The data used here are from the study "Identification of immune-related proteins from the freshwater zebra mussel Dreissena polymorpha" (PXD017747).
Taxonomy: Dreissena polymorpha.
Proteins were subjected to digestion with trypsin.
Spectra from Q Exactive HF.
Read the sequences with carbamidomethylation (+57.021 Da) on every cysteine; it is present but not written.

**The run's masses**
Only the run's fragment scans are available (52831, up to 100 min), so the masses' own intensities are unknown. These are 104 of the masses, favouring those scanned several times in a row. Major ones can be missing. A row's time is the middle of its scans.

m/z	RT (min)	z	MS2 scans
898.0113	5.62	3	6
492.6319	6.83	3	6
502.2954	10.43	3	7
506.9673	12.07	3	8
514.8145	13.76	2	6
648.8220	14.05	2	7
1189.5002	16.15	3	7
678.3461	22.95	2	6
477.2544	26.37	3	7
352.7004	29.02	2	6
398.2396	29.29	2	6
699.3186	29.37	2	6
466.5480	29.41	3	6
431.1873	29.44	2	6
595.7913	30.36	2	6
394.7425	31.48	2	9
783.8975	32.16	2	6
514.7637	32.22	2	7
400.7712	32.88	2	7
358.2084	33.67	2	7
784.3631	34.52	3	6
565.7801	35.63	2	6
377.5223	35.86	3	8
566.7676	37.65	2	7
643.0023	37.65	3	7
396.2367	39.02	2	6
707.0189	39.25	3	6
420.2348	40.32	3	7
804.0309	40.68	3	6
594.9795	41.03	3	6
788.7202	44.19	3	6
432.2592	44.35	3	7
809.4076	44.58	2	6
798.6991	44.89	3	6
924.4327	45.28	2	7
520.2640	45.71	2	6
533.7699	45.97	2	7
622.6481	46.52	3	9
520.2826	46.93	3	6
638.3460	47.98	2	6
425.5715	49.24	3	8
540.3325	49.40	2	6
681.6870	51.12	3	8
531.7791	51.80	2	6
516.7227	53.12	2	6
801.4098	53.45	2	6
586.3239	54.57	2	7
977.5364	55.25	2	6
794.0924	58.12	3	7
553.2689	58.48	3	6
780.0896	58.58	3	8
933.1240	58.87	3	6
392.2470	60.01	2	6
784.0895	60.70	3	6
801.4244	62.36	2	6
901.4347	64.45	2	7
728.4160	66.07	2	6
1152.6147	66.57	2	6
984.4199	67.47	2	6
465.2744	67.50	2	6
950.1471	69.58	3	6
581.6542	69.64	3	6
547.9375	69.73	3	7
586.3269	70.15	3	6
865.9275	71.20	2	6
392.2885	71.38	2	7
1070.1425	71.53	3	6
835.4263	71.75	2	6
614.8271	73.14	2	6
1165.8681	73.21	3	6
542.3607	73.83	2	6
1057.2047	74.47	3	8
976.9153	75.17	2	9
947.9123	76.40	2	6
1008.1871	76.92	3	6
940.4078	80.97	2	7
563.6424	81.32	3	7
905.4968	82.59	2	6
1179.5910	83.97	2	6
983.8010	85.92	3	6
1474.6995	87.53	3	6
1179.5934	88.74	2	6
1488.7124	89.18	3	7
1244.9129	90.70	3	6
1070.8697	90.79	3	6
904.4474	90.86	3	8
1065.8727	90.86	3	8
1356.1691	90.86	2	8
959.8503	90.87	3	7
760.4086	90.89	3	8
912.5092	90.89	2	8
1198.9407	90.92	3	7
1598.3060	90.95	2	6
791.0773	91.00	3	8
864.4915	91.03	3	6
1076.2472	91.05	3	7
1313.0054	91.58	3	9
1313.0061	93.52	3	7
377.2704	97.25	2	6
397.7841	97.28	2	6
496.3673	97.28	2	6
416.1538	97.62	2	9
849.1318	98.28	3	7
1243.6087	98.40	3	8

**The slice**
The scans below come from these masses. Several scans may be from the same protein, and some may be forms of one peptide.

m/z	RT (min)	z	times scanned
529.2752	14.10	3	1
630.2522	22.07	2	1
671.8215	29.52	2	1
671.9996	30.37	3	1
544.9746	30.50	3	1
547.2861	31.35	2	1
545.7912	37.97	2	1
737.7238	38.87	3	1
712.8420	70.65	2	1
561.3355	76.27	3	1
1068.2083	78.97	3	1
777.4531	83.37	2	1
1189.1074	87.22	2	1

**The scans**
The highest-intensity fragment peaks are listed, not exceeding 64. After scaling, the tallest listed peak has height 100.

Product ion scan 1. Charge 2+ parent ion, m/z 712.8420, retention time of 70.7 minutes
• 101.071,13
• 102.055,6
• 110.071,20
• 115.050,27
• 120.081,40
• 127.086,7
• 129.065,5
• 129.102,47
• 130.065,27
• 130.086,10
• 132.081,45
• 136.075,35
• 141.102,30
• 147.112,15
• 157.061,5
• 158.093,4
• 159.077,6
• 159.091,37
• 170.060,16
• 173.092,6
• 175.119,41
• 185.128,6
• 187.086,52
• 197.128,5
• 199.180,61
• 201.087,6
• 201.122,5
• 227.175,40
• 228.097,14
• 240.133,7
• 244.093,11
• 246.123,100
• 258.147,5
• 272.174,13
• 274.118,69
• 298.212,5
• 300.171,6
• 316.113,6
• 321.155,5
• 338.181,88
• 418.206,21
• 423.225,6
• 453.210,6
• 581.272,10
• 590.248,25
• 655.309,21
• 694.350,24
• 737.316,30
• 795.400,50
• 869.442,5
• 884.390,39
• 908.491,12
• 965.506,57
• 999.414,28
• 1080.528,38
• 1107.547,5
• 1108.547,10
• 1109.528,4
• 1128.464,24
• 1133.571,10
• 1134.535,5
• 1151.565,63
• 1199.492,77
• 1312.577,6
Labelled peaks: a2 = 246.12 | y2 = 338.18 | b2 = 274.12 | y10 = 1151.57 | y8 = 965.51 | y6 = 795.40 | y1 = 175.12 | y9 = 1080.53 | immonium W = 159.09 | immonium Y = 136.08 | y5 = 694.35 | immonium Q = 101.07 | y7 = 908.49 | QD internal = 244.09 | y4 = 581.27 | y10-H2O = 1133.57 | y3 = 453.21 | y10-NH3 = 1134.54 | y2-NH3 = 321.16 | y1-NH3 = 158.09
Suggested sequence: SWADGLTLQDYR (prob. 0.99)

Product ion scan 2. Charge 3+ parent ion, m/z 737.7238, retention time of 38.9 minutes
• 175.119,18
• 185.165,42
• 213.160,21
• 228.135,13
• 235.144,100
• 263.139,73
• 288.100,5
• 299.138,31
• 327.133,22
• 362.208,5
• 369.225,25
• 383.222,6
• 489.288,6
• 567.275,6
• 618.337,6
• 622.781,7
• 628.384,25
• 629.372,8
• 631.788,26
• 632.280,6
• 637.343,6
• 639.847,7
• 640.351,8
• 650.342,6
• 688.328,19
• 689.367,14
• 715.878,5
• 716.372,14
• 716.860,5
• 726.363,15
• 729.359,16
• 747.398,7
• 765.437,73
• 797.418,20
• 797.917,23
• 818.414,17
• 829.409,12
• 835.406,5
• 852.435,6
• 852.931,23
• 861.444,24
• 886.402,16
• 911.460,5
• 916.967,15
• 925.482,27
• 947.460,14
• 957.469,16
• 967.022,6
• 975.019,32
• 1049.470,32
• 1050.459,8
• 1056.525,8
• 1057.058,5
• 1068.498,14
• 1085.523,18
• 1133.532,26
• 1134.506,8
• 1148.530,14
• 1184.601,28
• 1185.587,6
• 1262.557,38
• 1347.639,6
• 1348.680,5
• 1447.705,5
Labelled peaks: a2 = 235.14 | b2 = 263.14 | y6 = 765.44 | y16 2+ = 975.02 | y15 2+ = 925.48 | y5 = 628.38 | y14 2+ = 861.44 | y14-NH3 2+ = 852.93 | y13 2+ isotope = 797.92 | y13 2+ = 797.42 | y15-NH3 2+ = 916.97 | y10 2+ isotope = 640.35 | y17 2+ = 1056.53 | y10 2+ = 639.85 | y6 2+ = 383.22 | b5 = 618.34 | y14-H2O 2+ = 852.44 | y16 3+ = 650.34 | b3 = 362.21
Suggested sequence: VYVQQTVDRLEDHPIRDK (prob. 0.90)

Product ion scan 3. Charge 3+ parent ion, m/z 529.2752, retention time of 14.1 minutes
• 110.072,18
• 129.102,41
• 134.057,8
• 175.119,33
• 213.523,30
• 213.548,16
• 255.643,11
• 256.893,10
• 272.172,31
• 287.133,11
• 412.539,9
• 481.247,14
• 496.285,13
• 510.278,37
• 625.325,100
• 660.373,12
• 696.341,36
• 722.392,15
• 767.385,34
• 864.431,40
Labelled peaks: b6 = 625.33 | y8 = 864.43 | y4 = 510.28 | y6 = 696.34 | y7 = 767.39 | y1 = 175.12 | y2 = 272.17 | immonium H = 110.07 | b7 = 722.39 | y9 2+ = 481.25 | b5 = 496.29 | y4 2+ = 255.64
Suggested sequence: KPQAAEPPAADTHPR (prob. 0.99)

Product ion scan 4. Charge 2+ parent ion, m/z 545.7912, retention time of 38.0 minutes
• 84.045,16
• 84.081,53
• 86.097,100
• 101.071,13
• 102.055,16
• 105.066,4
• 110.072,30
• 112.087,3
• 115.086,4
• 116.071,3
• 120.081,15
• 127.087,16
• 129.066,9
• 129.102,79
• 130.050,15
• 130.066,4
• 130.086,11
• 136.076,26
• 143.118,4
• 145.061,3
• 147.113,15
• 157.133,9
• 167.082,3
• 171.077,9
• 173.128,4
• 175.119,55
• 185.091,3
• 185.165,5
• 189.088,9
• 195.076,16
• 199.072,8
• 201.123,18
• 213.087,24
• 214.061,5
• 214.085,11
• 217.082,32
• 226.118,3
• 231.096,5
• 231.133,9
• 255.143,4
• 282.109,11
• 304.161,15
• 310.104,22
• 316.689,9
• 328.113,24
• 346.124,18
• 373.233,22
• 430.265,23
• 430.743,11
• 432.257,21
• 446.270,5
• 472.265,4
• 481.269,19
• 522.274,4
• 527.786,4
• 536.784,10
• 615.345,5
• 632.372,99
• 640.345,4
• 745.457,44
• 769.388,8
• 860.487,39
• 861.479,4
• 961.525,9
Labelled peaks: immonium L/I = 86.10 | y5 = 632.37 | y1 = 175.12 | immonium K-NH3 = 84.08 | y6 = 745.46 | y7 = 860.49 | TD internal = 217.08 | b3-H2O = 328.11 | b2-H2O = 213.09 | y6 2+ = 373.23 | y3 = 432.26 | y8 2+ = 481.27 | b3 = 346.12 | LS internal = 201.12 | a1 = 102.06 | immonium E-H2O = 84.05 | y2 = 304.16 | b1 = 130.05 | y7 2+ = 430.74 | prec-H2O 2+ = 536.78 | y5 2+ = 316.69 | y8 = 961.53 | TD-CO internal = 189.09 | TD-H2O internal = 199.07 | y5-NH3 = 615.35 | b2 = 231.10 | LS-CO internal = 173.13 | y8-H2O 2+ = 472.27 | immonium R-NH3 = 112.09
Suggested sequence: [+42.0106]-STDLSLKER (prob. 0.99)

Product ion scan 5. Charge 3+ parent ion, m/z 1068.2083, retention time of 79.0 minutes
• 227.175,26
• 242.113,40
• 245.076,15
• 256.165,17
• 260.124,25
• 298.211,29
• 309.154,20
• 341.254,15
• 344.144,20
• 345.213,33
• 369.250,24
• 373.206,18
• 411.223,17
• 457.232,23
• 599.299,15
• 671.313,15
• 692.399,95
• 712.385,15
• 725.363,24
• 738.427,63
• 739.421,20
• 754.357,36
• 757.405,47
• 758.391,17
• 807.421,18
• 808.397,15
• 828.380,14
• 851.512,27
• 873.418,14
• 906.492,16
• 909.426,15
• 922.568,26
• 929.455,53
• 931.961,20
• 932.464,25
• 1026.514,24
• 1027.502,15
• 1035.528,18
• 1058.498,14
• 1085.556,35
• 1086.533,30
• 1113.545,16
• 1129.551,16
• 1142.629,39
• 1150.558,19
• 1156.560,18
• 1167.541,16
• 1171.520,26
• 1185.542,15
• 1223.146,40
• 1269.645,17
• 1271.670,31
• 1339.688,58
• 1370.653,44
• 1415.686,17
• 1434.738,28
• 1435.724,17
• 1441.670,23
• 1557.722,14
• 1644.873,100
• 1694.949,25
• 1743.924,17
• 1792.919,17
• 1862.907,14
Labelled peaks: y6 = 692.40 | b13 = 1339.69 | y12 = 1370.65 | b3 = 298.21 | b2 = 227.18 | y17 2+ isotope = 932.46 | b4 = 369.25 | y13 = 1441.67 | y17 2+ = 931.96 | LDD internal = 344.14 | PPN internal = 309.15 | y10 = 1150.56 | y7 = 807.42 | y9 = 1035.53 | y3 = 411.22 | b17-NH3 = 1743.92 | LAA internal = 256.17 | y8 = 906.49 | a4 = 341.25 | b7 = 712.39 | y17 = 1862.91
Suggested sequence: ILAALDDLKPSSDPPNLAGYDEVDPLATYK at M+1 (prob. 0.70) / ILAALDDLKPSSDPPN[+0.9840]LAGYDEVDPLATYK (prob. 0.20)

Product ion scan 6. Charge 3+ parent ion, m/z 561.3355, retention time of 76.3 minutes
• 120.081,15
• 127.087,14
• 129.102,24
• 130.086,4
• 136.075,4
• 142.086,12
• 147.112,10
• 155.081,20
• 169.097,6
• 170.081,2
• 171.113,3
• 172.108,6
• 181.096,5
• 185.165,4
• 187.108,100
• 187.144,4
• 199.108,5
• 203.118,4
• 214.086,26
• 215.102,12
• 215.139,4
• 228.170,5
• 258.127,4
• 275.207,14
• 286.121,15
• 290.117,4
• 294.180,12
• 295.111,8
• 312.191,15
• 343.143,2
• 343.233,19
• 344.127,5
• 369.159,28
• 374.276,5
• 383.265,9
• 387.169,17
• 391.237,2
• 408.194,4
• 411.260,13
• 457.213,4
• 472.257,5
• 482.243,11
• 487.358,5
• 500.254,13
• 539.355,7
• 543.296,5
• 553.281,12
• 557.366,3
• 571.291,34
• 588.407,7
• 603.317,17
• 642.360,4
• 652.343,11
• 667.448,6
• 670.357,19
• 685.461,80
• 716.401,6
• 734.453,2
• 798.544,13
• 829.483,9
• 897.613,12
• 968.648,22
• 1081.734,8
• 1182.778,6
Labelled peaks: a2 = 187.11 | y6 = 685.46 | PGMTIA internal = 571.29 | y1-H2O = 129.10 | y9 = 968.65 | PG internal = 155.08 | y6 2+ = 343.23 | PGMT internal = 387.17 | IPT internal = 312.19 | PGM internal = 286.12 | y2 = 275.21 | PG-CO internal = 127.09 | y7 = 798.54 | VIPT internal = 411.26 | PGMTI internal = 500.25 | b2 = 215.10 | y8 = 897.61 | IPT-H2O internal = 294.18 | y1 = 147.11 | y10 = 1081.73 | PTLVK internal = 539.36 | y5 = 588.41 | y6-H2O = 667.45 | y11 = 1182.78 | y4 = 487.36 | PT internal = 199.11 | VK internal = 228.17 | y3 = 374.28 | PT-H2O internal = 181.10 | y1-NH3 = 130.09 | GMT internal = 290.12 | TI-CO internal = 187.14 | TI internal = 215.14 | AV internal = 171.11 | y14 2+ = 734.45
Suggested sequence: DVPGMTIAVIPTLVKK (prob. 0.99)

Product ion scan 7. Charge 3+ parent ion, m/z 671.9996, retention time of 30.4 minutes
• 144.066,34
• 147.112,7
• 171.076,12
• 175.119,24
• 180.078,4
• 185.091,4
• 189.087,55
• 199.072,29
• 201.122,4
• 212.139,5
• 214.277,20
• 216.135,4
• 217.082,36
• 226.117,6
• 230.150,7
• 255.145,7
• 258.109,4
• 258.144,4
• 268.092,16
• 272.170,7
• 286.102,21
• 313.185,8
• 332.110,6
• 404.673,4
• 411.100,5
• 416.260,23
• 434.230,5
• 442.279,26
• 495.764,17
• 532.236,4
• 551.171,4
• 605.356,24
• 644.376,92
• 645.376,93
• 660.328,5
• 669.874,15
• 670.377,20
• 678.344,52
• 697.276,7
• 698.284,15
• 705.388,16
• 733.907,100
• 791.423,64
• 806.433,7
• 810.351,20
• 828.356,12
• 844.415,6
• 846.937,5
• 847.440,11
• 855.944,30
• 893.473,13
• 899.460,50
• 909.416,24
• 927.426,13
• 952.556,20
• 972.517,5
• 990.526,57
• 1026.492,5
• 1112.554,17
Labelled peaks: y14 2+ = 733.91 | y15 2+ = 791.42 | a2 = 189.09 | y17 2+ = 899.46 | b2 = 217.08 | y16 2+ = 855.94 | b2-H2O = 199.07 | y4 = 442.28 | y1 = 175.12 | y11 2+ = 605.36 | b3-H2O = 286.10 | y6 = 670.38 | y9 = 952.56 | y13 2+ = 705.39 | y12 2+ = 669.87 | y16-NH3 2+ = 847.44 | y2 = 272.17 | y2-NH3 = 255.15 | SED internal = 332.11 | y16-H2O 2+ = 846.94 | GAE internal = 258.11
Suggested sequence: DTSEDGAETRPGKVEGLPR (prob. 0.99)

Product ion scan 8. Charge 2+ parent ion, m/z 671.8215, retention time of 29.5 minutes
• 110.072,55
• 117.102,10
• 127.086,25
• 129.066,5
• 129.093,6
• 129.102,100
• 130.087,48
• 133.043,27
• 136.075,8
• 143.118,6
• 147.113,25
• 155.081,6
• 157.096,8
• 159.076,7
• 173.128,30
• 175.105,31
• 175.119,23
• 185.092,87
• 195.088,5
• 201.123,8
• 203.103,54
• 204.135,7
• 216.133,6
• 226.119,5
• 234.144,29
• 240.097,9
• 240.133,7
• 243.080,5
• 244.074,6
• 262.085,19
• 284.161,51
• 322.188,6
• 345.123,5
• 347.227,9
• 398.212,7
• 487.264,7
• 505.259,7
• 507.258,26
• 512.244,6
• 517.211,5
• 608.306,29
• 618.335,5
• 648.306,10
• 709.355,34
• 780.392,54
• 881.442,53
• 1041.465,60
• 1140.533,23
Labelled peaks: y1-H2O = 129.10 | b2-H2O = 185.09 | y9 = 1041.47 | y7 = 780.39 | b2 = 203.10 | y8 = 881.44 | b3-H2O = 284.16 | y1-NH3 = 130.09 | y6 = 709.36 | a2 = 175.11 | TV-CO internal = 173.13 | y5 = 608.31 | y2 = 234.14 | immonium C(cam) = 133.04 | y4 = 507.26 | y1 = 147.11 | y10 = 1140.53 | CT internal = 262.09 | y3 = 347.23 | TV internal = 201.12 | y2-H2O = 216.13 | CT-H2O internal = 244.07
Suggested sequence: TTVCTATTCISK (prob. 0.99)

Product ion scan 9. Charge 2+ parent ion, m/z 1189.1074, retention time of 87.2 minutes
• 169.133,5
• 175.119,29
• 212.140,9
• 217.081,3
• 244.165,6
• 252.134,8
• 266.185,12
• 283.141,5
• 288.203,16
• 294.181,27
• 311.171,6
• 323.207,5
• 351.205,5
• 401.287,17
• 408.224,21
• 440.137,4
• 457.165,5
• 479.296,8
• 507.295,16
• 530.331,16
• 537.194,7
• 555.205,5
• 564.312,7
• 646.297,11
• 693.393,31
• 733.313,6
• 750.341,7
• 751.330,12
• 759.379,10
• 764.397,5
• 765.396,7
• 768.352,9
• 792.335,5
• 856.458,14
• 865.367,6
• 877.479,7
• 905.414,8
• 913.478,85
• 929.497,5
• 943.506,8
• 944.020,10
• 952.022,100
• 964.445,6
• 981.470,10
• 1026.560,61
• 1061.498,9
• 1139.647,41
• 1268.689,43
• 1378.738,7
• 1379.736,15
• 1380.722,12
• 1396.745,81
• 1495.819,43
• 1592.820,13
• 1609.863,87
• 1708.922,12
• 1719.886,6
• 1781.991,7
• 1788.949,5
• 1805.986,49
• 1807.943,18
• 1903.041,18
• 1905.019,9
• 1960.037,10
Labelled peaks: y16 2+ = 952.02 | y13 = 1609.86 | y7 = 913.48 | y11 = 1396.75 | y8 = 1026.56 | y15 = 1805.99 | y10 = 1268.69 | y12 = 1495.82 | y9 = 1139.65 | y5 = 693.39 | y1 = 175.12 | PPV internal = 294.18 | PPVN internal = 408.22 | y16 = 1903.04 | y3 = 401.29 | PPVNV internal = 507.30 | y2 = 288.20 | y4 = 530.33 | y11-NH3 = 1379.74 | y6 = 856.46 | y13-NH3 = 1592.82 | b8-NH3 = 751.33 | y14 = 1708.92 | b10 = 981.47 | y17 = 1960.04 | b8 = 768.35 | y16-NH3 2+ = 943.51 | GPP internal = 252.13 | b8-H2O = 750.34 | y11-H2O = 1378.74 | PVN internal = 311.17 | b10-NH3 = 964.45 | b9-NH3 = 865.37 | y15-NH3 = 1788.95 | b6-NH3 = 555.21 | b5-H2O = 457.17 | GPPV internal = 351.21 | b2 = 217.08
Suggested sequence: TDNSGPPVNVQEILGYYEILR (prob. 0.99)

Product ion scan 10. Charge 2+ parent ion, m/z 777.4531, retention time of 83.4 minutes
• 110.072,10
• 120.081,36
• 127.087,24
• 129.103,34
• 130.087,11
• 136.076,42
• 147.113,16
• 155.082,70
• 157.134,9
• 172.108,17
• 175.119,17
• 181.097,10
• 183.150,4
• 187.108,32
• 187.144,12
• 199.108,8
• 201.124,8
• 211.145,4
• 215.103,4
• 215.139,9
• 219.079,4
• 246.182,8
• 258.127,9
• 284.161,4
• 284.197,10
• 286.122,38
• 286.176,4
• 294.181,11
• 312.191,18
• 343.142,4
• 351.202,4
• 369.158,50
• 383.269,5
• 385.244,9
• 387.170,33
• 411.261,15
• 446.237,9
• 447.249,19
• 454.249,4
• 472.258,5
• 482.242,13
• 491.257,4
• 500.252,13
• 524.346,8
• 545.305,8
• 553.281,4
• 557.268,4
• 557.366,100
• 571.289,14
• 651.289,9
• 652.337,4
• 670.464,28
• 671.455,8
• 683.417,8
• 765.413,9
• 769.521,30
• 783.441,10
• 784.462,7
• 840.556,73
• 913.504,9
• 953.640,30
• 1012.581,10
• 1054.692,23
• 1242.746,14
Relative to scan 6, this peptide measures about 128.09 Da lighter. Recurring here: that scan's b2 and y1. Moved by the same mass: that scan's y3 to 246.18 (y2 here), y6 to 557.37 (y5 here), y8 to 769.52 (y7 here), y9 to 840.56 (y8 here), y10 to 953.64 (y9 here).
Labelled peaks: y5 = 557.37 | y8 = 840.56 | PGM internal = 286.12 | y1-H2O = 129.10 | PGMT internal = 387.17 | a2 = 187.11 | y9 = 953.64 | y7 = 769.52 | y10 = 1054.69 | IPT internal = 312.19 | y1 = 147.11 | VIPT internal = 411.26 | y12 = 1242.75 | PGMTIA internal = 571.29 | PGMTI internal = 500.25 | IPT-H2O internal = 294.18 | y1-NH3 = 130.09 | IAV internal = 284.20 | TIAV internal = 385.24 | y2 = 246.18 | b2 = 215.10 | a3 = 284.16 | TIA internal = 286.18
Suggested sequence: DVPGMTIAVIPTLVK (prob. 0.99)

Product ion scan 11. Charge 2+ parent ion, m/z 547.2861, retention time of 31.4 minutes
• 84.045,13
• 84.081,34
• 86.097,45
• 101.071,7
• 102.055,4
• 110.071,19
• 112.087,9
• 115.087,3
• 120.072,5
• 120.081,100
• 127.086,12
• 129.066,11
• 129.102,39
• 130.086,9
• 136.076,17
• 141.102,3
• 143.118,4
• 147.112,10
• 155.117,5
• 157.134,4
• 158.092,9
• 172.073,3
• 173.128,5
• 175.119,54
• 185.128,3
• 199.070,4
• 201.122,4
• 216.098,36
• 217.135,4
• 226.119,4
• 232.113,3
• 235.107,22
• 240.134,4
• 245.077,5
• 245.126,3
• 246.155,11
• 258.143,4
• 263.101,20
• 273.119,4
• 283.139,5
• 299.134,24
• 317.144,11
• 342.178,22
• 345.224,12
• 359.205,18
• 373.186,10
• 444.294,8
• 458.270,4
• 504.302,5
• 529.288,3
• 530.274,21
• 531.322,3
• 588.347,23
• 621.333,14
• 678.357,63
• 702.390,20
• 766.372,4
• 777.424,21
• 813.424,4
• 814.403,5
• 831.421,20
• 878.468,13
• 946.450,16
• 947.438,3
Labelled peaks: y6 = 678.36 | y1 = 175.12 | b2 = 216.10 | b3-H2O = 299.13 | y3-NH3 = 342.18 | y7 = 777.42 | y3 = 359.21 | immonium Y = 136.08 | y5 = 621.33 | y8 = 878.47 | b3 = 317.14 | y1-NH3 = 158.09 | immonium R-NH3 = 112.09 | b8-H2O = 814.40 | TVG internal = 258.14 | b2-NH3 = 199.07 | y4 = 458.27 | TVG-H2O internal = 240.13 | y2-NH3 = 245.13
Suggested sequence: TNTVGYVPSR (prob. 0.99)
Looks chimeric with: FDENGSVVAR, 2+, precursor 547.27. Ions: y2 = 246.16 | b2 = 263.10 | y3 = 345.22 | y4 = 444.29 | y5 = 531.32 | y6 = 588.35 | y7 = 702.39

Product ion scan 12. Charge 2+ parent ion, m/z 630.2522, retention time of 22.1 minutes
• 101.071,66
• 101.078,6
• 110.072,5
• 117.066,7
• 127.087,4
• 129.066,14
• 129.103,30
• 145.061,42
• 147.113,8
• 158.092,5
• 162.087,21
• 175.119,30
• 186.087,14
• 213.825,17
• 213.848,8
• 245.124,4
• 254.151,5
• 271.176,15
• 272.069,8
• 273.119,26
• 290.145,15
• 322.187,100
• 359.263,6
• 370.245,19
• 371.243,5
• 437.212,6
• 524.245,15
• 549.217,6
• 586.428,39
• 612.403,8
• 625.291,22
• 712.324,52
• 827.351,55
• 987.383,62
Labelled peaks: y2 = 322.19 | immonium Q = 101.07 | y8 = 987.38 | y7 = 827.35 | y6 = 712.32 | b2 = 145.06 | y1 = 175.12 | b3 = 273.12 | y5 = 625.29 | y4 = 524.25 | GQ internal = 186.09 | a2 = 117.07 | y3 = 437.21 | y9-H2O 2+ = 549.22 | y1-NH3 = 158.09 | a3 = 245.12
Suggested sequence: SGQCDSTSDFR (prob. 0.99)

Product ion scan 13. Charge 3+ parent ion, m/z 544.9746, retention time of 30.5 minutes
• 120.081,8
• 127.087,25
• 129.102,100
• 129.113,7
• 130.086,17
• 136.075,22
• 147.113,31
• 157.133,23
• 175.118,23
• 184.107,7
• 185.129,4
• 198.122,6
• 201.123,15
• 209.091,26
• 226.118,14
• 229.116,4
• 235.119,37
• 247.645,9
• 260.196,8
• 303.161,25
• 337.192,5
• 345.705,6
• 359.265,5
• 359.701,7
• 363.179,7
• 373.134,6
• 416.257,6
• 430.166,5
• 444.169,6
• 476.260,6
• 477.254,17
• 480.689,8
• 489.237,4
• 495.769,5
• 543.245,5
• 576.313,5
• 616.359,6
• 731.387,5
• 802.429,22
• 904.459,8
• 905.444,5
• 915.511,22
Labelled peaks: y1-H2O = 129.10 | y1 = 147.11 | b5 2+ = 303.16 | y7 = 802.43 | y8 = 915.51 | y1-NH3 = 130.09 | b4 = 477.25 | b2-NH3 = 226.12 | y2 = 260.20 | b6 2+ = 359.70 | PHQ internal = 363.18 | ADQE internal = 444.17 | DQE internal = 373.13 | PHQI internal = 476.26 | y5 = 616.36 | y6 = 731.39 | y3 = 359.27
Suggested sequence: NKPHQILADQEVIK (prob. 0.99)

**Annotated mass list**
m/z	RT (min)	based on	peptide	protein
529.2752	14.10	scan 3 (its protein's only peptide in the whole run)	KPQAAEPPAADTHPR	Uncharacterized protein (A0A9D4R0K8) (rests on one peptide)
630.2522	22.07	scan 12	SGQCDSTSDFR	Uncharacterized protein (A0A9D4NA31)
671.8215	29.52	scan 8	TTVCTATTCISK	Uncharacterized protein (A0A9D4RSC7)
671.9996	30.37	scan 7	DTSEDGAETRPGKVEGLPR	RCC1-like domain-containing protein (A0A9D4H788)
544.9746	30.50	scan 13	NKPHQILADQEVIK	RCC1-like domain-containing protein (A0A9D4H788)
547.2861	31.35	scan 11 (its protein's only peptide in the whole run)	TNTVGYVPSR	SH3 domain-containing protein (A0A9D4GSD2) (rests on one peptide)
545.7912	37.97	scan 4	[+42.0106]-STDLSLKER	Importin subunit alpha (A0A9D4FXX3)
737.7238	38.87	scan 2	VYVQQTVDRLEDHPIRDK	Uncharacterized protein (A0A9D4NA31)
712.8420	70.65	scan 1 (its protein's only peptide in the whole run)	SWADGLTLQDYR	26S proteasome regulatory subunit RPN11 C-terminal domain-containing protein (A0A9D4BXN5) (rests on one peptide)
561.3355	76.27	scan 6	DVPGMTIAVIPTLVKK	Uncharacterized protein (A0A9D4NA31)
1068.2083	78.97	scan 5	ILAALDDLKPSSDPPNLAGYDEVDPLATYK at M+1 (uncertain)	Uncharacterized protein (A0A9D4NA31)
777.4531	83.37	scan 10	DVPGMTIAVIPTLVK	Uncharacterized protein (A0A9D4NA31)
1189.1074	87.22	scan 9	TDNSGPPVNVQEILGYYEILR	Uncharacterized protein (A0A9D4NA31)

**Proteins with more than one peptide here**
- Scans 2, 5, 6, 9, 10 and 12: 6 peptides of Uncharacterized protein (DPMN_014660, A0A9D4NA31). These scans cover residues 189-204, 280-300, 365-375 and 428-475 of its 776 residues.
- Scans 7 and 13: 2 peptides of RCC1-like domain-containing protein (DPMN_131569, A0A9D4H788). These scans cover residues 104-122 and 164-177 of its 413 residues.